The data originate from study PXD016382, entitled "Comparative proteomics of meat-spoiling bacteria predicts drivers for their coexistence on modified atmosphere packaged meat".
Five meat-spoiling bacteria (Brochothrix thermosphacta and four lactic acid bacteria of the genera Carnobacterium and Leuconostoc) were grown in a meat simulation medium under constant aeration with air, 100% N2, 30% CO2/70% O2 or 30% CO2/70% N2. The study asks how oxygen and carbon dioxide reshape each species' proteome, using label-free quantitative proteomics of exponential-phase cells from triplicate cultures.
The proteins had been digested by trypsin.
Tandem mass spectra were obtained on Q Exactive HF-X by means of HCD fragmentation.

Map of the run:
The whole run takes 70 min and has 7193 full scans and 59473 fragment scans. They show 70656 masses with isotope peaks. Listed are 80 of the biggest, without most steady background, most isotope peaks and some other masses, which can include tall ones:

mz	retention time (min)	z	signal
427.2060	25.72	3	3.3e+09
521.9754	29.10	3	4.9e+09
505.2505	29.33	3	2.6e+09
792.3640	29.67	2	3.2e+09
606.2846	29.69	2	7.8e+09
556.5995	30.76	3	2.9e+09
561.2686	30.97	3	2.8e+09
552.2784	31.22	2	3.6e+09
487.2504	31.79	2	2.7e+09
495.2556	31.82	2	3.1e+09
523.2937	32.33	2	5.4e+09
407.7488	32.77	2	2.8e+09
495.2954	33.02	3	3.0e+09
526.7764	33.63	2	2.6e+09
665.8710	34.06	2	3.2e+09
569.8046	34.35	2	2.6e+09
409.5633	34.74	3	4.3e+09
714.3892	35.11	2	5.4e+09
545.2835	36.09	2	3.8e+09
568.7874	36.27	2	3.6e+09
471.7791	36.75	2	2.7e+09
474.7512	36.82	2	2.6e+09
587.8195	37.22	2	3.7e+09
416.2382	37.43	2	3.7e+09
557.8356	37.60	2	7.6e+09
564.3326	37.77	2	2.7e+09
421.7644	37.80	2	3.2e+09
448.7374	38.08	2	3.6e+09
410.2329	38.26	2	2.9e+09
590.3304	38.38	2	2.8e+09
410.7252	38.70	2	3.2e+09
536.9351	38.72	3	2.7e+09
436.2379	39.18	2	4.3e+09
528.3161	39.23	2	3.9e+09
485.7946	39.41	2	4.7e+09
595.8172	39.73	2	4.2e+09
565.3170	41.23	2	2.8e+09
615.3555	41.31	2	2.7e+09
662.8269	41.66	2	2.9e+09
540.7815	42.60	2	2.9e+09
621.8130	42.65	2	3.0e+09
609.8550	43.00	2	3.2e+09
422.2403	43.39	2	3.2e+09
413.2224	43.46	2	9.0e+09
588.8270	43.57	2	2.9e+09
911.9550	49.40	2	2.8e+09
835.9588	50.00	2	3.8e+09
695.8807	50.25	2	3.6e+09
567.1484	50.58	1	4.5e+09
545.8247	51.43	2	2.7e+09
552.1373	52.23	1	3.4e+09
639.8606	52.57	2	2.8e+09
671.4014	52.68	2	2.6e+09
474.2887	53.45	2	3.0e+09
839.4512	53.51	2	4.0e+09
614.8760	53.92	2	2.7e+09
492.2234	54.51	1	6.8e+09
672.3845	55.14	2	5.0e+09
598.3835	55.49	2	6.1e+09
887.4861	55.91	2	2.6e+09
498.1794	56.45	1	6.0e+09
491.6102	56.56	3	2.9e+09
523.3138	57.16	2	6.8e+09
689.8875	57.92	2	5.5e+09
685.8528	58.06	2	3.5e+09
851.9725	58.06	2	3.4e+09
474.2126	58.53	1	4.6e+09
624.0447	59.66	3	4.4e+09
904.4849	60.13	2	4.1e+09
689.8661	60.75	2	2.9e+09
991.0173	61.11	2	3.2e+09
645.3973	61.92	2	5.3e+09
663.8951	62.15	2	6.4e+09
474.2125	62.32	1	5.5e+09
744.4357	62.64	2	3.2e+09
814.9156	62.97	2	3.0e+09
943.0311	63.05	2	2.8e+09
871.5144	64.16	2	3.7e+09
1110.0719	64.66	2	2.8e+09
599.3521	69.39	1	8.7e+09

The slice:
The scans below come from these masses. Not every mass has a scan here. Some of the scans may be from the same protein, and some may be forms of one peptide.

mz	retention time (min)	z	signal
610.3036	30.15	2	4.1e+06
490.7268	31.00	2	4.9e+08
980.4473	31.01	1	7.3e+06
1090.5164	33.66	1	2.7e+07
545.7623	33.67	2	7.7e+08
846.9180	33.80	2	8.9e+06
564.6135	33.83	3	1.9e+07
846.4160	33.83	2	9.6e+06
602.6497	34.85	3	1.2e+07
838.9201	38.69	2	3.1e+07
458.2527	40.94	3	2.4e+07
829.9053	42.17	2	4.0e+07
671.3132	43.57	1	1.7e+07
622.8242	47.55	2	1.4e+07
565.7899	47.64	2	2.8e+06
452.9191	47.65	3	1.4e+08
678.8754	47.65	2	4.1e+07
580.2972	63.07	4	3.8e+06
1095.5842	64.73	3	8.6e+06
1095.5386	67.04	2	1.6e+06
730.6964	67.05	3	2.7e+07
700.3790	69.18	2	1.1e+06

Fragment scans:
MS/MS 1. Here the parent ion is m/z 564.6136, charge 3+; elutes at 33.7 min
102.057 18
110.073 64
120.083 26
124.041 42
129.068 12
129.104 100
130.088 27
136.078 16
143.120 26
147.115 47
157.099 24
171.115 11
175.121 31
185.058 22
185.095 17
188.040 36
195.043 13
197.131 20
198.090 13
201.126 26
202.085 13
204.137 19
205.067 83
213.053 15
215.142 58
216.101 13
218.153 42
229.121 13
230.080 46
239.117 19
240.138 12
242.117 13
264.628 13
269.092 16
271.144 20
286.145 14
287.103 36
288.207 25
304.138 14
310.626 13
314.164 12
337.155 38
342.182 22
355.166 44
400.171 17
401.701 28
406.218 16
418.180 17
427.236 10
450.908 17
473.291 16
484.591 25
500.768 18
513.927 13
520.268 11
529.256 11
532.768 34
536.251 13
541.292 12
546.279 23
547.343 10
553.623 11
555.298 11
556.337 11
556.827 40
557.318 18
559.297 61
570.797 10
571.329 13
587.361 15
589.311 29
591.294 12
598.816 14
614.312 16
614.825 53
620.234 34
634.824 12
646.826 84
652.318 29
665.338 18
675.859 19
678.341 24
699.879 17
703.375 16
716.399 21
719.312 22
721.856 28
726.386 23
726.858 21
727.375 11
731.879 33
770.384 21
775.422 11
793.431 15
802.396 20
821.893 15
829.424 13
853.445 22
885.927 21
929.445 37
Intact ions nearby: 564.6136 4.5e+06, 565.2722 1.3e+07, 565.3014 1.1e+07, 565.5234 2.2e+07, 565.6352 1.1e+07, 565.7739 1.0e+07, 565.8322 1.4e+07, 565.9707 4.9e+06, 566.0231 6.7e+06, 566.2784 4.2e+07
Peptide call: DNGIDLSNDKM[Oxidation]AVQR, highly likely
Peak assignments:
| m/z | ion |
|---|---|
| 175.121 | y1 |
| 202.085 | a2 |
| 213.053 | b2-17 |
| 230.080 | b2 |
| 269.092 | b3-18 |
| 287.103 | b3 |
| 473.291 | y4 |
| 500.768 | y9-64^2 |
| 532.768 | y9^2 |
| 589.311 | y10^2 |
| 614.825 | y11-64^2 |
| 646.826 | y11^2 |
| 699.879 | y13-64^2 |
| 703.375 | y12^2 |
| 731.879 | y13^2 |

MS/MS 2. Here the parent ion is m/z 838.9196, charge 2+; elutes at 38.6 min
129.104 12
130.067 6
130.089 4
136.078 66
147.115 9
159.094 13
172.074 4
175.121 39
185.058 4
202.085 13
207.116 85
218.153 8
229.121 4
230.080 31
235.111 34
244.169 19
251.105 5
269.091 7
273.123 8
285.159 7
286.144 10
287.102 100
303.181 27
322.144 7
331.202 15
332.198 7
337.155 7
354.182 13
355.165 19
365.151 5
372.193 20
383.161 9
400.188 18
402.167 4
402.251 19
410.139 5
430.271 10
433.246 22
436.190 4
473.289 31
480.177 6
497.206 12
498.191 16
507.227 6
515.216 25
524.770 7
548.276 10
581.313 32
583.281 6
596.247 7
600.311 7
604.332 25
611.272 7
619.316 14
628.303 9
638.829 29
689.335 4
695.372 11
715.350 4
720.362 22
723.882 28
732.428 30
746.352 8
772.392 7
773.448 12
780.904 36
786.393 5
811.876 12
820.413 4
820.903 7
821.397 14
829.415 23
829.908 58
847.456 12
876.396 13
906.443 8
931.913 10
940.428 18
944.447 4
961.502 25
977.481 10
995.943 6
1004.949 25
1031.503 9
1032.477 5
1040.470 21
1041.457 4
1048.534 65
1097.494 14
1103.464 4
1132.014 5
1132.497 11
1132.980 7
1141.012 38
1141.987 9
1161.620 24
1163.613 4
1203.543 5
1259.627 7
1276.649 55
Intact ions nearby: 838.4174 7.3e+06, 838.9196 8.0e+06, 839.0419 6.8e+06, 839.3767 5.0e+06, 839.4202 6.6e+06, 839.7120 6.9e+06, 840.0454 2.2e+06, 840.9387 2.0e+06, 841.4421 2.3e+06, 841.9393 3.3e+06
Peptide call: DNGIDLSNDKMAVQR with an M+1 precursor, almost certain
Peak assignments:
| m/z | ion |
|---|---|
| 172.074 | int. NG |
| 175.121 | y1 |
| 202.085 | a2 |
| 229.121 | int. ID |
| 230.080 | b2 |
| 269.091 | b3-18 |
| 285.159 | int. NGI |
| 286.144 | int. GID |
| 287.102 | b3 |
| 303.181 | y2 |
| 372.193 | a4 |
| 383.161 | b4-17 |
| 400.188 | b4 |
| 402.251 | y3 |
| 473.289 | y4 |
| 497.206 | b5-18 |
| 498.191 | b5-17 |
| 515.216 | b5 |
| 524.770 | y9^2 |
| 581.313 | y10^2 |
| 600.311 | a6 |
| 604.332 | y5 |
| 611.272 | b6-17 |
| 628.303 | b6 |
| 638.829 | y11^2 |
| 695.372 | y12^2 |
| 723.882 | y13^2 |
| 732.428 | y6 |
| 772.392 | y14-17^2 |
| 780.904 | y14^2 |
| 829.415 | precursor-18^2 |
| 829.908 | precursor-17^2 |
| 847.456 | y7 |
| 961.502 | y8 |
| 1031.503 | y9-17 |
| 1048.534 | y9 |
| 1161.620 | y10 |
| 1203.543 | b11 |
| 1259.627 | y11-17 |
| 1276.649 | y11 |

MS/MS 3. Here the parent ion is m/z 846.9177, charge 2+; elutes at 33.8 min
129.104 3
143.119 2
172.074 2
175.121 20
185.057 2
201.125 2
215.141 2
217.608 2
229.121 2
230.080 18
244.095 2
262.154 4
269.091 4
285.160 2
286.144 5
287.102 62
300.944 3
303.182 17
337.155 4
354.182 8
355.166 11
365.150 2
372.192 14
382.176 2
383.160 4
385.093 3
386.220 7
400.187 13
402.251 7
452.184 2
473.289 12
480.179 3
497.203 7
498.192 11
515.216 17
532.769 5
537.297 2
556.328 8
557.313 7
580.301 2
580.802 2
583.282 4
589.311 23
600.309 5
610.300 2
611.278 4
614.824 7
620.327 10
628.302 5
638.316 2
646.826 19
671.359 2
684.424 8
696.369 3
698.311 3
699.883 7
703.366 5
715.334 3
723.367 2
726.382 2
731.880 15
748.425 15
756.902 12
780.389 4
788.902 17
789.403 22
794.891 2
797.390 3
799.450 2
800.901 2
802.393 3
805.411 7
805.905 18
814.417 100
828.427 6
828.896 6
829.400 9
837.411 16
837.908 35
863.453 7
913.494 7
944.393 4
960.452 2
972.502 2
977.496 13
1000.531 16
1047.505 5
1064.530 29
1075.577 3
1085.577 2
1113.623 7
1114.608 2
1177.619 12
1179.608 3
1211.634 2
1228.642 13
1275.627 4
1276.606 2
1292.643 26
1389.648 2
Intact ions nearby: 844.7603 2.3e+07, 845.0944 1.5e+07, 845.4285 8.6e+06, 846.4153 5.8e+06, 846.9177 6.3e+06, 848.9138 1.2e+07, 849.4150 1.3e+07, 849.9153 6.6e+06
Peptide call: DNGIDLSNDKM[Oxidation]AVQR with an M+1 precursor, almost certain
Peak assignments:
| m/z | ion |
|---|---|
| 172.074 | int. NG |
| 175.121 | y1 |
| 201.125 | int. LS |
| 229.121 | int. ID |
| 230.080 | b2 |
| 269.091 | b3-18 |
| 285.160 | int. NGI |
| 286.144 | int. GID |
| 287.102 | b3 |
| 303.182 | y2 |
| 372.192 | a4 |
| 382.176 | b4-18 |
| 383.160 | b4-17 |
| 400.187 | b4 |
| 402.251 | y3 |
| 473.289 | y4 |
| 497.203 | b5-18 |
| 498.192 | b5-17 |
| 515.216 | b5 |
| 532.769 | y9^2 |
| 556.328 | y5-64 |
| 557.313 | y10-64^2 |
| 580.301 | y10-18^2 |
| 580.802 | y10-17^2 |
| 589.311 | y10^2 |
| 600.309 | a6 |
| 611.278 | b6-17 |
| 614.824 | y11-64^2 |
| 620.327 | y5 |
| 628.302 | b6 |
| 638.316 | y11-17^2 |
| 646.826 | y11^2 |
| 684.424 | y6-64 |
| 698.311 | b7-17 |
| 699.883 | y13-64^2 |
| 703.366 | y12^2 |
| 715.334 | b7 |
| 723.367 | y13-17^2 |
| 731.880 | y13^2 |
| 748.425 | y6 |
| 756.902 | y14-64^2 |
| 780.389 | y14-17^2 |
| 788.902 | y14^2 |
| 789.403 | y14^2 M+1 |
| 799.450 | y7-64 |
| 814.417 | precursor-64^2 |
| 837.411 | precursor-18^2 |
| 837.908 | precursor-17^2 |
| 863.453 | y7 |
| 913.494 | y8-64 |
| 977.496 | y8 |
| 1000.531 | y9-64 |
| 1047.505 | y9-17 |
| 1064.530 | y9 |
| 1113.623 | y10-64 |
| 1177.619 | y10 |
| 1228.642 | y11-64 |
| 1275.627 | y11-17 |
| 1292.643 | y11 |
| 1389.648 | b13 |

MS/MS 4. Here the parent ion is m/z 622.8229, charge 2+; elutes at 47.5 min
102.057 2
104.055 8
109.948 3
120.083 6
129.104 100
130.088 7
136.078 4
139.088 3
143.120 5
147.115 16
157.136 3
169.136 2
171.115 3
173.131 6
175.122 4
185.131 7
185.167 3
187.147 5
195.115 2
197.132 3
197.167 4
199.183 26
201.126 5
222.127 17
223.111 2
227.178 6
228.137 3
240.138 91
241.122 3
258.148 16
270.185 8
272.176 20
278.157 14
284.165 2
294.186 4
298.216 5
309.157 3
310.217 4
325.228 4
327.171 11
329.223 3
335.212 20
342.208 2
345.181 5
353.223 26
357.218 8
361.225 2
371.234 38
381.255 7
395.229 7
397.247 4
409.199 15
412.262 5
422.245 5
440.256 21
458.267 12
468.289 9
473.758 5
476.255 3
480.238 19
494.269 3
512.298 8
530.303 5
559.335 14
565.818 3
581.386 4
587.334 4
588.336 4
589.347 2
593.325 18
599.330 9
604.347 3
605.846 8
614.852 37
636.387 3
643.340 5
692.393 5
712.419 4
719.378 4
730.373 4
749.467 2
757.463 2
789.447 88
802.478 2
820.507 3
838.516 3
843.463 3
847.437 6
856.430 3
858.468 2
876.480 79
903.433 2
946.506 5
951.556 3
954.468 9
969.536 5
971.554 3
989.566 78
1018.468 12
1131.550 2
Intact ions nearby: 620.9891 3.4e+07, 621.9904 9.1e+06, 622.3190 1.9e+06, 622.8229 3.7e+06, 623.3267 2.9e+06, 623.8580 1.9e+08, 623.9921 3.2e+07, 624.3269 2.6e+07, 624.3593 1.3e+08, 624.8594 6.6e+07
Peptide call: IIDYM[Oxidation]VAEFK, highly likely
Peak assignments:
| m/z | ion |
|---|---|
| 102.057 | E immonium |
| 104.055 | M immonium |
| 120.083 | F immonium |
| 129.104 | y1-18 |
| 130.088 | y1-17 |
| 136.078 | Y immonium |
| 147.115 | y1 |
| 199.183 | a2 |
| 227.178 | b2 |
| 294.186 | y2 |
| 342.208 | b3 |
| 476.255 | y4-18 |
| 494.269 | y4 |
| 903.433 | y7 |
| 954.468 | y8-64 |
| 1018.468 | y8 |
| 1131.550 | y9 |

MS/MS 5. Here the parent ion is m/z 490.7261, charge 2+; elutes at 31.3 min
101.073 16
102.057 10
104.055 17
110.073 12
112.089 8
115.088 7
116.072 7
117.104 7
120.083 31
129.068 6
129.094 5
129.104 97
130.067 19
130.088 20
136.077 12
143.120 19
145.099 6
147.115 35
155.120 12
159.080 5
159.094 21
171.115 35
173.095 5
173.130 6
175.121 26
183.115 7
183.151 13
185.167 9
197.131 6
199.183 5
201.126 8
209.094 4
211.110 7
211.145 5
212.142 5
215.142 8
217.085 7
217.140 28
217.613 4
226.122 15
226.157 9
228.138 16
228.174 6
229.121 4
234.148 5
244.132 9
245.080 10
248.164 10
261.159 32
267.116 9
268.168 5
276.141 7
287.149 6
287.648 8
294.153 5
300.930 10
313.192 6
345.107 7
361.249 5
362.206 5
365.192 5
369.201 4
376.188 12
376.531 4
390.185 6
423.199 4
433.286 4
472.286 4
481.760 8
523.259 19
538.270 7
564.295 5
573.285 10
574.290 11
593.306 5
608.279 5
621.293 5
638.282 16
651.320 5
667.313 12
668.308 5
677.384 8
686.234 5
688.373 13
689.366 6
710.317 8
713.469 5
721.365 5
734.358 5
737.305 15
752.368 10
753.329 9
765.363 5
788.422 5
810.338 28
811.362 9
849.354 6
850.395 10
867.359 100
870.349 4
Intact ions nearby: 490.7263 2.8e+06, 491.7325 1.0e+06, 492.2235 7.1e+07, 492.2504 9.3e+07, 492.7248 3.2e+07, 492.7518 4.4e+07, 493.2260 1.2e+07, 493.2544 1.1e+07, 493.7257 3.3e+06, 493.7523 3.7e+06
Peptide call: LGGDDFDNK, almost certain
Peak assignments:
| m/z | ion |
|---|---|
| 120.083 | F immonium |
| 129.104 | y1-18 |
| 130.088 | y1-17 |
| 143.120 | a2 |
| 147.115 | y1 |
| 171.115 | b2 |
| 228.138 | b3 |
| 244.132 | y2-17 |
| 261.159 | y2 |
| 345.107 | int. GGDD |
| 376.188 | y3 |
| 523.259 | y4 |
| 638.282 | y5 |
| 810.338 | y7 |
| 849.354 | y8-18 |
| 867.359 | y8 |

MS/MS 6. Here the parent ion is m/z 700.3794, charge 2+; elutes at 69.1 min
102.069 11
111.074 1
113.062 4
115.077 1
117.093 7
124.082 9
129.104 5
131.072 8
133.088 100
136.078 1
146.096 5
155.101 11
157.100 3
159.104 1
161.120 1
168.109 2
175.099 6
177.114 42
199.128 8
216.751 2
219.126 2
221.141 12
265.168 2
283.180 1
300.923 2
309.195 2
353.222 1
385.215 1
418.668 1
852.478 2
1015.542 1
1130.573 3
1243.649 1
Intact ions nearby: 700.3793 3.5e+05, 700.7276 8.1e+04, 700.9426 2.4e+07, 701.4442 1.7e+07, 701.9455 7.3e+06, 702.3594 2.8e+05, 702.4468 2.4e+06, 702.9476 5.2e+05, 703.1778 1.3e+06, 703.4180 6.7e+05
Peptide call: [Carbamyl]-IIDYMVAEFKK, about even
Peak assignments:
| m/z | ion |
|---|---|
| 129.104 | a1 |
| 136.078 | Y immonium |
| 157.100 | b1 |
| 385.215 | b3 |
| 852.478 | y7 |
| 1015.542 | y8 |
| 1130.573 | y9 |
| 1243.649 | y10 |

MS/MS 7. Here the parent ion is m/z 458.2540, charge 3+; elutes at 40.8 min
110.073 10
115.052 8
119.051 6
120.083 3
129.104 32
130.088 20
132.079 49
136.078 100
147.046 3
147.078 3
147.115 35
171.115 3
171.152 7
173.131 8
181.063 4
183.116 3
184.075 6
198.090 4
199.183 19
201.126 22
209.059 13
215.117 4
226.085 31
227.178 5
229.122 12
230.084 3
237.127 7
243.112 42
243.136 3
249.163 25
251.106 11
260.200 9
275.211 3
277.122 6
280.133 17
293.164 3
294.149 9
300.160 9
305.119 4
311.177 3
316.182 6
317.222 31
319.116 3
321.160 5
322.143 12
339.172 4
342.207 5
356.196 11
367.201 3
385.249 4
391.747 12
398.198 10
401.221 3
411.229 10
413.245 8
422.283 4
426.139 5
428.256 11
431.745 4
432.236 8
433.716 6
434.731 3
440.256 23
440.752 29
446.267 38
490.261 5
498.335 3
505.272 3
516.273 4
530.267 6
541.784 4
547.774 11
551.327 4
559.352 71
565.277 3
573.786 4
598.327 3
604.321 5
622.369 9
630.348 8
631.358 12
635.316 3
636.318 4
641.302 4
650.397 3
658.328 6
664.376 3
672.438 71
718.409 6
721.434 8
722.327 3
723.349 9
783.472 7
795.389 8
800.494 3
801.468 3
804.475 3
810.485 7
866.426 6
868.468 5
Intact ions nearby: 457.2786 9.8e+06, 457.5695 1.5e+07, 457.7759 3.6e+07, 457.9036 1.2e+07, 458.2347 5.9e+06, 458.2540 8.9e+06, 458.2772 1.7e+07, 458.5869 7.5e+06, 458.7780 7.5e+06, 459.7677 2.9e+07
Relative to scan 4, the neutral mass is about 128.11 Da heavier. The peaks in common include scan 4's b2, b3 and y1. Shifted by that mass: scan 4's y4 to 622.369 (y5 here).
Peptide call: IIDYM[Oxidation]VAEFKK, highly likely
Peak assignments:
| m/z | ion |
|---|---|
| 120.083 | F immonium |
| 129.104 | y1-18 |
| 130.088 | y1-17 |
| 136.078 | Y immonium |
| 147.115 | y1 |
| 199.183 | a2 |
| 227.178 | b2 |
| 275.211 | y2 |
| 342.207 | b3 |
| 422.283 | y3 |
| 505.272 | b4 |
| 516.273 | y8^2 |
| 541.784 | y9-64^2 |
| 551.327 | y4 |
| 565.277 | y9-17^2 |
| 573.786 | y9^2 |
| 622.369 | y5 |
| 721.434 | y6 |
| 804.475 | y7-64 |
| 868.468 | y7 |
Further peaks fit a co-eluting peptide: YLDLAHQYGYK, 3+, precursor 457.57. Ions: y3 367.201, y4 530.267, y5 658.328, y6 795.389, y7 866.426

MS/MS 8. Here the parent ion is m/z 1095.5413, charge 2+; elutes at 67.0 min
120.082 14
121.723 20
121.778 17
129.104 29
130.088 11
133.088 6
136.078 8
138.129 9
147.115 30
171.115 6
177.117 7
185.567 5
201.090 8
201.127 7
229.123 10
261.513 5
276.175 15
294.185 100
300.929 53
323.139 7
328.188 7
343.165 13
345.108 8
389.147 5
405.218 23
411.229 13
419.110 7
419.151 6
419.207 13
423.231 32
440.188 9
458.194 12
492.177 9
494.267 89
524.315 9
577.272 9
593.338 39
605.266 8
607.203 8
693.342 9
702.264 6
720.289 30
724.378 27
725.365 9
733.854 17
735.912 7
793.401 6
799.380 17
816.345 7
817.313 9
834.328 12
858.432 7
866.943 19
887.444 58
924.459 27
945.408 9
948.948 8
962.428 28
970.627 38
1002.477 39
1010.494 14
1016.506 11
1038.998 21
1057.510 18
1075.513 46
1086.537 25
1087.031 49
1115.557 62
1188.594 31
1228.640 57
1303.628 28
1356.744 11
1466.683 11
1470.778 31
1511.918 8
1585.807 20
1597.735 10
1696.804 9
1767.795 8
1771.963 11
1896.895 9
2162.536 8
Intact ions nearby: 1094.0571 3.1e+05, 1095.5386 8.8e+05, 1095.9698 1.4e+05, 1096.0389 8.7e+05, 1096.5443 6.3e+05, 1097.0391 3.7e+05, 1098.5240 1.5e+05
Compared with scan 5, the neutral mass is about 1209.63 Da heavier. The peaks in common include scan 5's b2 and y1. Shifted by that mass: that scan's y2 to 1470.778 (y12 here), y3 to 1585.807 (y13 here).
Peptide call: LGGDDFDNKIIDYMVAEFK, almost certain
Peak assignments:
| m/z | ion |
|---|---|
| 120.082 | F immonium |
| 129.104 | y1-18 |
| 130.088 | y1-17 |
| 136.078 | Y immonium |
| 147.115 | y1 |
| 171.115 | b2 |
| 201.090 | int. AE |
| 201.127 | int. ID-28 |
| 229.123 | int. ID |
| 276.175 | y2-18 |
| 294.185 | y2 |
| 343.165 | b4 |
| 345.108 | int. GGDD |
| 405.218 | y3-18 |
| 423.231 | y3 |
| 440.188 | b5-18 |
| 458.194 | b5 |
| 492.177 | int. DFDN |
| 494.267 | y4 |
| 577.272 | a6 |
| 593.338 | y5 |
| 605.266 | b6 |
| 720.289 | b7 |
| 724.378 | y6 |
| 733.854 | b13^2 |
| 793.401 | y13^2 |
| 799.380 | b14^2 |
| 817.313 | b8-17 |
| 834.328 | b8 |
| 858.432 | y14-17^2 |
| 866.943 | y14^2 |
| 887.444 | y7 |
| 924.459 | y15^2 |
| 945.408 | b9-17 |
| 948.948 | b17^2 |
| 962.428 | b9 |
| 1002.477 | y8 |
| 1010.494 | y17^2 |
| 1038.998 | y18^2 |
| 1057.510 | b10-18 |
| 1075.513 | b10 |
| 1086.537 | precursor-18^2 |
| 1087.031 | precursor-17^2 |
| 1115.557 | y9 |
| 1188.594 | b11 |
| 1228.640 | y10 |
| 1303.628 | b12 |
| 1356.744 | y11 |
| 1466.683 | b13 |
| 1470.778 | y12 |
| 1585.807 | y13 |
| 1597.735 | b14 |
| 1696.804 | b15 |
| 1896.895 | b17 |

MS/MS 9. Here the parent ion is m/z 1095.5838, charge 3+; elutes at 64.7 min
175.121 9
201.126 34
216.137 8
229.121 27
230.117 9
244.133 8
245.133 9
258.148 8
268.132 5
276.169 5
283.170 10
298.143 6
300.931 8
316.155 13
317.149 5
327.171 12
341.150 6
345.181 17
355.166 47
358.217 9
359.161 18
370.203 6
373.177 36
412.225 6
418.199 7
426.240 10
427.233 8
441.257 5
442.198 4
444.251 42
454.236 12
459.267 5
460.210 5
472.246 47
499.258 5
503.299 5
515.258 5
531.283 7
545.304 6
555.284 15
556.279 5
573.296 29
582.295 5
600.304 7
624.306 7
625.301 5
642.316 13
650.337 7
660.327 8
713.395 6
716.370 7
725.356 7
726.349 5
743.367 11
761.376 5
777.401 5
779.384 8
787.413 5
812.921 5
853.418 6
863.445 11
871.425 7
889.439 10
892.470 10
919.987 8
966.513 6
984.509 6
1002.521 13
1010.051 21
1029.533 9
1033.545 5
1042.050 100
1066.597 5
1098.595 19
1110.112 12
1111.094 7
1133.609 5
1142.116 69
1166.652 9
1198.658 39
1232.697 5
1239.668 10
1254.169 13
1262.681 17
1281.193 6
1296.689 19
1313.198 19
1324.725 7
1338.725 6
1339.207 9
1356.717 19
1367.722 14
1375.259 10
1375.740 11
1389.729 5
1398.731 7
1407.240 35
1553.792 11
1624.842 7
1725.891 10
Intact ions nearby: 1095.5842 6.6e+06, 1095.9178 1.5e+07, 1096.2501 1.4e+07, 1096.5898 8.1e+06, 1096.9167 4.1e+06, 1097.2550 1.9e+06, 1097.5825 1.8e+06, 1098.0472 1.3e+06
Peptide call: DLSGVTSTQISLPFITAGEAGPLHLEM[Oxidation]NLTR, almost certain
Peak assignments:
| m/z | ion |
|---|---|
| 175.121 | y1 |
| 201.126 | a2 |
| 229.121 | b2 |
| 230.117 | int. TQ |
| 244.133 | int. SGV |
| 245.133 | int. PF |
| 258.148 | int. LSG |
| 276.169 | y2 |
| 298.143 | b3-18 |
| 316.155 | b3 |
| 317.149 | int. STQ |
| 345.181 | a4 |
| 355.166 | b4-18 |
| 358.217 | int. LPF |
| 359.161 | int. TAGE |
| 373.177 | b4 |
| 418.199 | int. TSTQ |
| 444.251 | a5 |
| 454.236 | b5-18 |
| 459.267 | int. PFIT |
| 472.246 | b5 |
| 503.299 | y4 |
| 545.304 | a6 |
| 555.284 | b6-18 |
| 573.296 | b6 |
| 642.316 | b7-18 |
| 650.337 | y5 |
| 660.327 | b7 |
| 743.367 | b8-18 |
| 761.376 | b8 |
| 777.401 | y14^2 |
| 779.384 | y6 |
| 812.921 | y15^2 |
| 863.445 | y16^2 |
| 871.425 | b9-18 |
| 889.439 | b9 |
| 892.470 | y7 |
| 919.987 | y17^2 |
| 984.509 | b10-18 |
| 1002.521 | b10 |
| 1010.051 | y19-64^2 |
| 1029.533 | y8 |
| 1033.545 | y19-17^2 |
| 1042.050 | y19^2 |
| 1066.597 | y20-64^2 |
| 1098.595 | y20^2 |
| 1110.112 | y21-64^2 |
| 1133.609 | y21-17^2 |
| 1142.116 | y21^2 |
| 1166.652 | y22-64^2 |
| 1198.658 | y22^2 |
| 1232.697 | y11-64 |
| 1239.668 | y10 |
| 1254.169 | y23-17^2 |
| 1262.681 | y23^2 |
| 1296.689 | y11 |
| 1313.198 | y24^2 |
| 1324.725 | y25-64^2 |
| 1356.717 | y25^2 |
| 1367.722 | y12 |
| 1398.731 | y26-17^2 |
| 1407.240 | y26^2 |
| 1553.792 | y14 |
| 1624.842 | y15 |
| 1725.891 | y16 |

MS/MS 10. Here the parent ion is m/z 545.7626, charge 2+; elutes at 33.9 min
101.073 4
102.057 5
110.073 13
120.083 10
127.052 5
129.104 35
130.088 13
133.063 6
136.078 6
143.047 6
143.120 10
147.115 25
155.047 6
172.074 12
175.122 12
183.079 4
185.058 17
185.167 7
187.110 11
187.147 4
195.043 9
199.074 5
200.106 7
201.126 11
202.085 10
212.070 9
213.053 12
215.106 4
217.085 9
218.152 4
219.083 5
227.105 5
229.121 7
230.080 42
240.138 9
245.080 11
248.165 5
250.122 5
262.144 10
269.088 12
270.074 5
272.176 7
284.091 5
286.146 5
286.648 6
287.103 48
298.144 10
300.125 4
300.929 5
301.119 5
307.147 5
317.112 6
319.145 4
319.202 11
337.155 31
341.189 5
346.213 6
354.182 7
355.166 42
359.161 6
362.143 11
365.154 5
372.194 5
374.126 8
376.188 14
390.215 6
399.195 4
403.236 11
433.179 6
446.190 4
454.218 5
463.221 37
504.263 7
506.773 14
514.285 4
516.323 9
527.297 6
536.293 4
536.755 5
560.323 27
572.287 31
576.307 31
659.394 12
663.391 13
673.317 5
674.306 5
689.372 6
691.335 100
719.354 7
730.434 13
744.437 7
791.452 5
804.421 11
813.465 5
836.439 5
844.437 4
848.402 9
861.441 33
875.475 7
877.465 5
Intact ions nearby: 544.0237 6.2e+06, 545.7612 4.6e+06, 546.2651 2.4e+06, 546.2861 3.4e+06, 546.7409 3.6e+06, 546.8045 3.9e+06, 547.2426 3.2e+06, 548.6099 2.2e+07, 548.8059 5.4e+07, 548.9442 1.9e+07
Peptide call: DNGIDLSNDK, almost certain
Peak assignments:
| m/z | ion |
|---|---|
| 129.104 | y1-18 |
| 130.088 | y1-17 |
| 147.115 | y1 |
| 172.074 | int. NG |
| 201.126 | int. LS |
| 202.085 | a2 |
| 212.070 | b2-18 |
| 213.053 | b2-17 |
| 229.121 | int. ID |
| 230.080 | b2 |
| 262.144 | y2 |
| 270.074 | b3-17 |
| 286.146 | int. GID |
| 287.103 | b3 |
| 317.112 | int. SND |
| 359.161 | y3-17 |
| 376.188 | y3 |
| 446.190 | y4-17 |
| 463.221 | y4 |
| 536.755 | precursor-18^2 |
| 576.307 | y5 |
| 674.306 | y6-17 |
| 691.335 | y6 |
| 804.421 | y7 |
| 861.441 | y8 |
Further peaks fit a co-eluting peptide: DVM[Oxidation]AVGISQR, 2+, precursor 546.29. Ions: y1 175.122, b2 215.106, b3 362.143, y3 390.215, b4 433.179, y5 560.323, y6 659.394, y7 730.434, y8 877.465

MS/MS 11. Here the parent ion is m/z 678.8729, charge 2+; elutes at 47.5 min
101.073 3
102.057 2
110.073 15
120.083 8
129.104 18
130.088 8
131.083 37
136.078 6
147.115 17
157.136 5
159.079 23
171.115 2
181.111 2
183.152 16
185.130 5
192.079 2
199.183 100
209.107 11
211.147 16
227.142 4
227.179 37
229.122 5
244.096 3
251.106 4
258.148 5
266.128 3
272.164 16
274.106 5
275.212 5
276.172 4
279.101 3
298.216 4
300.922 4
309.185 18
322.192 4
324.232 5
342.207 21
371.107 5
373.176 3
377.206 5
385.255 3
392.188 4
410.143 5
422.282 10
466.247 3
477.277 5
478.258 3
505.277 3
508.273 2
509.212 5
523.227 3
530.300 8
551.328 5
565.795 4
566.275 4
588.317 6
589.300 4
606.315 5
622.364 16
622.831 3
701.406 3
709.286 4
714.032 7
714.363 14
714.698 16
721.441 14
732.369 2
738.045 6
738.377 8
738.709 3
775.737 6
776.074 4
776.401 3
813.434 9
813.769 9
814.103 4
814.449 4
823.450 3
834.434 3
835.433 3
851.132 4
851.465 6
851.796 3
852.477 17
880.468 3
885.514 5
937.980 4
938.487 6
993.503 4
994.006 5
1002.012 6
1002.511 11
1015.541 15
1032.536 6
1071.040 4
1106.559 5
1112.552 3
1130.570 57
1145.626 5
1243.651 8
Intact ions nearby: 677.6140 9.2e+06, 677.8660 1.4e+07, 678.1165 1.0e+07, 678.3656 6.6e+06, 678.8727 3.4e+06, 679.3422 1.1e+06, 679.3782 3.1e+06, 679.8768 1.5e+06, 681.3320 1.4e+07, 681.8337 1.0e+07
Relative to scan 7, the neutral mass is about 16.01 Da lighter. Shared peaks include scan 7's b3, b4, y1, y2, y3, y4, y5 and y6. Shifted by that mass, divided by the ion's charge: that scan's y7 to 852.477, y8^2 to 508.273, y9^2 to 565.795.
Peptide call: IIDYMVAEFKK, almost certain
Peak assignments:
| m/z | ion |
|---|---|
| 102.057 | E immonium |
| 120.083 | F immonium |
| 129.104 | y1-18 |
| 130.088 | y1-17 |
| 136.078 | Y immonium |
| 147.115 | y1 |
| 199.183 | a2 |
| 227.179 | b2 |
| 275.212 | y2 |
| 342.207 | b3 |
| 392.188 | int. IDY |
| 410.143 | int. DYM |
| 422.282 | y3 |
| 477.277 | a4 |
| 505.277 | b4 |
| 508.273 | y8^2 |
| 509.212 | int. DYMV |
| 523.227 | int. IDYM |
| 551.328 | y4 |
| 565.795 | y9^2 |
| 622.364 | y5 |
| 721.441 | y6 |
| 852.477 | y7 |
| 1015.541 | y8 |
| 1112.552 | y9-18 |
| 1130.570 | y9 |
| 1243.651 | y10 |
Further peaks fit a co-eluting peptide: SALLIAHQDDINRVQAQLDQTTEK, 4+, precursor 677.62. Ions: b2 159.079, b3 272.164, y3 377.206, y4 478.258, y5 606.315, y7 834.434

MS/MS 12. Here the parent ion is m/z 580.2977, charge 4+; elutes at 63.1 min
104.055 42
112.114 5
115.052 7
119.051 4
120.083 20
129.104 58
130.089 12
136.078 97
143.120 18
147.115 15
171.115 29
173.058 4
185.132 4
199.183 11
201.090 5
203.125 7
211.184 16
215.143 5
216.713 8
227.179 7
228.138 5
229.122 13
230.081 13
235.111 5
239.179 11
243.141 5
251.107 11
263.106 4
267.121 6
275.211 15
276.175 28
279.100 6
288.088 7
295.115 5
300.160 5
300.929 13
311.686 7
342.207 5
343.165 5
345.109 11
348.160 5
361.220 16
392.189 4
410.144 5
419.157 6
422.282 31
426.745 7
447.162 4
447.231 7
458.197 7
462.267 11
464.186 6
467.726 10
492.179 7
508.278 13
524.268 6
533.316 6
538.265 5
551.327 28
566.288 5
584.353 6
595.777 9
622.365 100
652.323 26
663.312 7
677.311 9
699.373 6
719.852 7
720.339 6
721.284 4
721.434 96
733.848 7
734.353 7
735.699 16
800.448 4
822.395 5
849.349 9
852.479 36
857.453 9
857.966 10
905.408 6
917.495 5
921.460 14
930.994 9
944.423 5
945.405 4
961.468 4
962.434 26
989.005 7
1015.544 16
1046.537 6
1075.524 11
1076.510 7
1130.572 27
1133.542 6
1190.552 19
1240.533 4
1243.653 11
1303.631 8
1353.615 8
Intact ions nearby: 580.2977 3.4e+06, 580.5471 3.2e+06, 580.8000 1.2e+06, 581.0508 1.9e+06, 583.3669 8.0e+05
Relative to scan 8, this peptide measures about 128.09 Da heavier. Shared peaks include scan 8's b2, b4, b5, b9, b10, b12, b13^2 and y1. Shifted by that mass: that scan's y2 to 422.282 (y3 here), y3 to 551.327 (y4 here), y4 to 622.365 (y5 here), y5 to 721.434 (y6 here), y6 to 852.479 (y7 here).
Peptide call: LGGDDFDNKIIDYMVAEFKK, almost certain
Peak assignments:
| m/z | ion |
|---|---|
| 104.055 | M immonium |
| 115.052 | int. GG |
| 120.083 | F immonium |
| 129.104 | y1-18 |
| 130.089 | y1-17 |
| 136.078 | Y immonium |
| 143.120 | a2 |
| 147.115 | y1 |
| 171.115 | b2 |
| 173.058 | int. GD |
| 199.183 | int. II-28 |
| 201.090 | int. AE |
| 227.179 | int. II |
| 228.138 | b3 |
| 229.122 | int. ID |
| 230.081 | int. DN |
| 235.111 | int. DF-28 |
| 251.107 | int. DY-28 |
| 263.106 | int. DF |
| 267.121 | int. YM-28 |
| 275.211 | y2 |
| 276.175 | int. FK |
| 279.100 | int. DY |
| 288.088 | int. GDD |
| 295.115 | int. YM |
| 300.160 | int. VAE |
| 311.686 | y5^2 |
| 342.207 | int. IID |
| 343.165 | b4 |
| 345.109 | int. GGDD |
| 348.160 | int. AEF |
| 361.220 | y6^2 |
| 392.189 | int. IDY |
| 410.144 | int. DYM |
| 422.282 | y3 |
| 426.745 | y7^2 |
| 447.231 | int. VAEF |
| 458.197 | b5 |
| 492.179 | int. DFDN |
| 508.278 | y8^2 |
| 533.316 | y4-18 |
| 538.265 | b10^2 |
| 551.327 | y4 |
| 622.365 | y5 |
| 652.323 | b12^2 |
| 721.434 | y6 |
| 733.848 | b13^2 |
| 734.353 | b13^2 M+1 |
| 735.699 | y19^3 |
| 852.479 | y7 |
| 857.453 | y14^2 |
| 930.994 | y15^2 |
| 944.423 | b9-18 |
| 945.405 | b9-17 |
| 962.434 | b9 |
| 1015.544 | y8 |
| 1075.524 | b10 |
| 1130.572 | y9 |
| 1243.653 | y10 |
| 1303.631 | b12 |

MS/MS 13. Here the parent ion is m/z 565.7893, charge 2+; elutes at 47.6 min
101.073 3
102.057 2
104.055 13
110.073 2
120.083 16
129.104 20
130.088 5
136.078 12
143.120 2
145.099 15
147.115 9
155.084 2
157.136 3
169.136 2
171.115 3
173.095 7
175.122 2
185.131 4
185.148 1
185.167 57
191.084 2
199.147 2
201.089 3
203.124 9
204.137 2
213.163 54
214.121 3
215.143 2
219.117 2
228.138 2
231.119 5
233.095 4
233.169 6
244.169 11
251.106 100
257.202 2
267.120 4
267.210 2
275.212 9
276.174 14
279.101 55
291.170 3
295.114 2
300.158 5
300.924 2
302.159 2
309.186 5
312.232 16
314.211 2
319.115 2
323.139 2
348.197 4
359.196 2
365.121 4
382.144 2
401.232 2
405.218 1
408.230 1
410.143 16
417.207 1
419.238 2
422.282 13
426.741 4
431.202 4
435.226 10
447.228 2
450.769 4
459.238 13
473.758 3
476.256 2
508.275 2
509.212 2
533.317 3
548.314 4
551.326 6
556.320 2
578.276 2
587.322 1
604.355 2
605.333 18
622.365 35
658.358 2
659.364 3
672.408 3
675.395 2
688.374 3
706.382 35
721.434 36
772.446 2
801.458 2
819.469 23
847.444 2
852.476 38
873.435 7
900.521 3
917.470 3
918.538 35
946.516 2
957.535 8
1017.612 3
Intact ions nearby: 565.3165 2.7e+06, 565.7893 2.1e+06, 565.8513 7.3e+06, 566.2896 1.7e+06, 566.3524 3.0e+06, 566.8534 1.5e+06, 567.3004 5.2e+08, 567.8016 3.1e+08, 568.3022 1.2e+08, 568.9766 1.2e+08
Relative to scan 11, the neutral mass is about 226.17 Da lighter. The two peak together, so the shorter may have broken off the longer in the ion source. Shared peaks include that scan's y1, y2, y3, y4, y5, y6, y7 and y8^2. Moved by the same mass: scan 11's b4 to 279.101 (b2 here).
Peptide call: DYMVAEFKK, almost certain
Peak assignments:
| m/z | ion |
|---|---|
| 102.057 | E immonium |
| 104.055 | M immonium |
| 120.083 | F immonium |
| 129.104 | y1-18 |
| 130.088 | y1-17 |
| 136.078 | Y immonium |
| 143.120 | int. VA-28 |
| 147.115 | y1 |
| 171.115 | int. VA |
| 173.095 | int. AE-28 |
| 201.089 | int. AE |
| 203.124 | int. MV-28 |
| 231.119 | int. MV |
| 251.106 | a2 |
| 257.202 | y2-18 |
| 267.120 | int. YM-28 |
| 275.212 | y2 |
| 276.174 | int. FK |
| 279.101 | b2 |
| 295.114 | int. YM |
| 300.158 | int. VAE |
| 302.159 | int. MVA |
| 382.144 | a3 |
| 405.218 | int. EFK |
| 410.143 | b3 |
| 422.282 | y3 |
| 426.741 | y7^2 |
| 431.202 | int. MVAE |
| 447.228 | int. VAEF |
| 476.256 | int. AEFK |
| 508.275 | y8^2 |
| 509.212 | b4 |
| 533.317 | y4-18 |
| 551.326 | y4 |
| 604.355 | y5-18 |
| 605.333 | y5-17 |
| 622.365 | y5 |
| 721.434 | y6 |
| 852.476 | y7 |

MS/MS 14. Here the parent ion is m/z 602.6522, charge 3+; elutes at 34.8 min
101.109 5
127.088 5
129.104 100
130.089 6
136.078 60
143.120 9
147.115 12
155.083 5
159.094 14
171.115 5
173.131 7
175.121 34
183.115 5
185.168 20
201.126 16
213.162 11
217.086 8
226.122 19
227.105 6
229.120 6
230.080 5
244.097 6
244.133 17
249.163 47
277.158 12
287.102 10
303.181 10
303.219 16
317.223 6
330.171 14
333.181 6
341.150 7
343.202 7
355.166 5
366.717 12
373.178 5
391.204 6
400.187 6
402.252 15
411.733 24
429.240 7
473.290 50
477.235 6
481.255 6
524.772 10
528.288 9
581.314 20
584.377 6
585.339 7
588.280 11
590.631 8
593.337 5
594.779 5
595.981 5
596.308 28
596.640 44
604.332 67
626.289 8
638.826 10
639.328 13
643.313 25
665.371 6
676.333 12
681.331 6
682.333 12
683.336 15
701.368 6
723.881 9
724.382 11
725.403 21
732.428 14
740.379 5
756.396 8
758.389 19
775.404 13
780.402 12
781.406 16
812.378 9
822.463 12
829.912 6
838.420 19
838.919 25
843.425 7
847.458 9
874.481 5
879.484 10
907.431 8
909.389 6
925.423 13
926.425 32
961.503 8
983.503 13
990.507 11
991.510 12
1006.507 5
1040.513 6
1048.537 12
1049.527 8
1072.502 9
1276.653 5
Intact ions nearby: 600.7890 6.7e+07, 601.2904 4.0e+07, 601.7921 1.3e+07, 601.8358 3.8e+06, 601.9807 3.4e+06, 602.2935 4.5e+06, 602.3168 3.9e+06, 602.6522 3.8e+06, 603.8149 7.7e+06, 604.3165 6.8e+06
Peptide call: KDNGIDLSNDKMAVQR with an M+2 precursor, almost certain
Peak assignments:
| m/z | ion |
|---|---|
| 101.109 | a1 |
| 175.121 | y1 |
| 226.122 | b2-18 |
| 227.105 | b2-17 |
| 244.133 | b2 |
| 287.102 | int. DNG |
| 303.181 | y2 |
| 341.150 | b3-17 |
| 366.717 | y6^2 |
| 400.187 | int. DNGI |
| 402.252 | y3 |
| 429.240 | int. IDLS |
| 473.290 | y4 |
| 481.255 | y8^2 |
| 524.772 | y9^2 |
| 528.288 | b5 |
| 581.314 | y10^2 |
| 595.981 | precursor-18^3 |
| 596.308 | precursor-17^3 |
| 596.640 | precursor-17^3 M+1 |
| 604.332 | y5 |
| 626.289 | b6-17 |
| 638.826 | y11^2 |
| 639.328 | y11^2 M+1 |
| 643.313 | b6 |
| 723.881 | y13^2 |
| 724.382 | y13^2 M+1 |
| 732.428 | y6 |
| 756.396 | b7 |
| 829.912 | y15-17^2 |
| 838.420 | y15^2 |
| 838.919 | y15^2 M+1 |
| 843.425 | b8 |
| 847.458 | y7 |
| 961.503 | y8 |
| 1048.537 | y9 |
| 1072.502 | b10 |
| 1276.653 | y11 |

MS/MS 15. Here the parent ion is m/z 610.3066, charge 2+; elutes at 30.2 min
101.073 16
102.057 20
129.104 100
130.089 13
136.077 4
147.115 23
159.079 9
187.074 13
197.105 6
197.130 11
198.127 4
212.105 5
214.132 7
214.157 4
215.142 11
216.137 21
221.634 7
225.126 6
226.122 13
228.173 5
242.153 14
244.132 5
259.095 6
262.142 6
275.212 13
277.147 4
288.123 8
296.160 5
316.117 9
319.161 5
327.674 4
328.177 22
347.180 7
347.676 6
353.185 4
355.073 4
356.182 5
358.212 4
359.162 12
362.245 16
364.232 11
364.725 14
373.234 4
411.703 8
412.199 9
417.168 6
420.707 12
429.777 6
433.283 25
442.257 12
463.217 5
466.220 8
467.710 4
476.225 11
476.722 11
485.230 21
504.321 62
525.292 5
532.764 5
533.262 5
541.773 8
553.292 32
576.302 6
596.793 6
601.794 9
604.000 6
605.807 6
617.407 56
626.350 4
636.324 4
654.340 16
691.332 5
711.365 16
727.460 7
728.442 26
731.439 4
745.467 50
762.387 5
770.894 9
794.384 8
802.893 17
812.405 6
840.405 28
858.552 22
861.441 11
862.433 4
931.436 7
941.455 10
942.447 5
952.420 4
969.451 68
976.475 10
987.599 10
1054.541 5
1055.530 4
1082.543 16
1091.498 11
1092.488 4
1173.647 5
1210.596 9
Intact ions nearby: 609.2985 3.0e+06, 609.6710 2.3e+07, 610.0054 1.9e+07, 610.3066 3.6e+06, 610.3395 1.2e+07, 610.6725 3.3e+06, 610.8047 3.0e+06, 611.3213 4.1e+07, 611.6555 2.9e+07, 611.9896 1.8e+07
Relative to scan 10, this peptide measures about 129.09 Da heavier. Shared peaks include scan 10's y1, y2, y4, y5, y6 and y8. Shifted by that mass: scan 10's b2 to 359.162 (b3 here).
Peptide call: KDN[Deamidated]GIDLSNDK, highly likely
Peak assignments:
| m/z | ion |
|---|---|
| 129.104 | y1-18 |
| 130.089 | y1-17 |
| 147.115 | y1 |
| 216.137 | a2 |
| 226.122 | b2-18 |
| 244.132 | b2 |
| 262.142 | y2 |
| 359.162 | b3 |
| 463.217 | y4 |
| 576.302 | y5 |
| 601.794 | precursor-17^2 |
| 691.332 | y6 |
| 861.441 | y8 |
| 976.475 | y9 |
| 1091.498 | y10 |

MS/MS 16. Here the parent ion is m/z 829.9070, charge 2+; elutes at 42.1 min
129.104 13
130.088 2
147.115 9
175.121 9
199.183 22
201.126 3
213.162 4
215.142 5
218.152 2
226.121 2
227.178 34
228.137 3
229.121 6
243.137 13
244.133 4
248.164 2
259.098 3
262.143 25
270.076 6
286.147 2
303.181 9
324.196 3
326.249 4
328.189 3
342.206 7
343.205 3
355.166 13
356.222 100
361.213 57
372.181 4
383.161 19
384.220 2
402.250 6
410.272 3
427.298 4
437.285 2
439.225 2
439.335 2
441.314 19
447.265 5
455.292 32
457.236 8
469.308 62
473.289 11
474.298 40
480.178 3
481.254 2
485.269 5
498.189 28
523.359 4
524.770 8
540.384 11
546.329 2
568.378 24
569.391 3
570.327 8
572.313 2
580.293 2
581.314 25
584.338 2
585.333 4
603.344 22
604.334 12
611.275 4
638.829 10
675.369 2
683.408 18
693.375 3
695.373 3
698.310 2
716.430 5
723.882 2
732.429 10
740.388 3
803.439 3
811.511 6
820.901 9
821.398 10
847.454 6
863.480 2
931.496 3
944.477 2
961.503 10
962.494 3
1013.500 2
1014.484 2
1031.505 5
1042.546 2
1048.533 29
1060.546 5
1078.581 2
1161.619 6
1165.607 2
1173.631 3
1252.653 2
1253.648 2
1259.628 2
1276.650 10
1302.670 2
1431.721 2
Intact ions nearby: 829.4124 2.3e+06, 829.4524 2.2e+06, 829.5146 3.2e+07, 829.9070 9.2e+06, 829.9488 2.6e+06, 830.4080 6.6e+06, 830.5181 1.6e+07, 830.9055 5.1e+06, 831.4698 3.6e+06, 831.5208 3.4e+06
Peptide call: DN[Ammonia-loss]GIDLSNDKMAVQR, more likely than not
Peak assignments:
| m/z | ion |
|---|---|
| 175.121 | y1 |
| 270.076 | b3 |
| 303.181 | y2 |
| 342.206 | int. IDL |
| 355.166 | a4 |
| 383.161 | b4 |
| 402.250 | y3 |
| 473.289 | y4 |
| 480.178 | b5-18 |
| 481.254 | y8^2 |
| 498.189 | b5 |
| 524.770 | y9^2 |
| 572.313 | y10-18^2 |
| 581.314 | y10^2 |
| 604.334 | y5 |
| 611.275 | b6 |
| 638.829 | y11^2 |
| 695.373 | y12^2 |
| 698.310 | b7 |
| 723.882 | y13^2 |
| 732.429 | y6 |
| 820.901 | precursor-18^2 |
| 821.398 | precursor-17^2 |
| 847.454 | y7 |
| 944.477 | y8-17 |
| 961.503 | y8 |
| 1031.505 | y9-17 |
| 1048.533 | y9 |
| 1161.619 | y10 |
| 1259.628 | y11-17 |
| 1276.650 | y11 |

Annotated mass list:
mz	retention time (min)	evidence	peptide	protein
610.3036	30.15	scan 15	KDN[Deamidated]GIDLSNDK	dnaK
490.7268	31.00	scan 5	LGGDDFDNK	dnaK
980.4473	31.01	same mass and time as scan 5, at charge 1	LGGDDFDNK	dnaK
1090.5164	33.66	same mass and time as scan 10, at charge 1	DNGIDLSNDK	dnaK
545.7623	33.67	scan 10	DNGIDLSNDK	dnaK
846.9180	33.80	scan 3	DNGIDLSNDKM[Oxidation]AVQR with an M+1 precursor	dnaK
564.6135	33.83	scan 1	DNGIDLSNDKM[Oxidation]AVQR	dnaK
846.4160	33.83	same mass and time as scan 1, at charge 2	DNGIDLSNDKM[Oxidation]AVQR	dnaK
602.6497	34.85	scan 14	KDNGIDLSNDKMAVQR with an M+2 precursor	dnaK
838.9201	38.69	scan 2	DNGIDLSNDKMAVQR with an M+1 precursor	dnaK
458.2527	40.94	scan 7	IIDYM[Oxidation]VAEFKK	dnaK
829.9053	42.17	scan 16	DN[Ammonia-loss]GIDLSNDKMAVQR (uncertain)	dnaK, if the peptide is right
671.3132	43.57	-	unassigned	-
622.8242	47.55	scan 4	IIDYM[Oxidation]VAEFK	dnaK
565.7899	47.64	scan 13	DYMVAEFKK	dnaK
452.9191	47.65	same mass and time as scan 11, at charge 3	IIDYMVAEFKK	dnaK
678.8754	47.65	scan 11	IIDYMVAEFKK	dnaK
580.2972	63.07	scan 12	LGGDDFDNKIIDYMVAEFKK	dnaK
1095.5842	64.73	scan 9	DLSGVTSTQISLPFITAGEAGPLHLEM[Oxidation]NLTR	dnaK
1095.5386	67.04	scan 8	LGGDDFDNKIIDYMVAEFK	dnaK
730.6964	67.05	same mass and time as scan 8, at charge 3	LGGDDFDNKIIDYMVAEFK	dnaK
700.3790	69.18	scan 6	[Carbamyl]-IIDYMVAEFKK (only a guess)	dnaK, if the peptide is right

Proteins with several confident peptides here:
- Scans 1, 2, 3, 4, 5, 7, 8, 9, 10, 11, 12, 13, 14 and 15: 11 peptides of Chaperone protein DnaK (dnaK, A0A7Z8G4H6). These scans cover residues 198-232 and 243-273 of its 608 residues. Scans 6 and 16 may belong here too.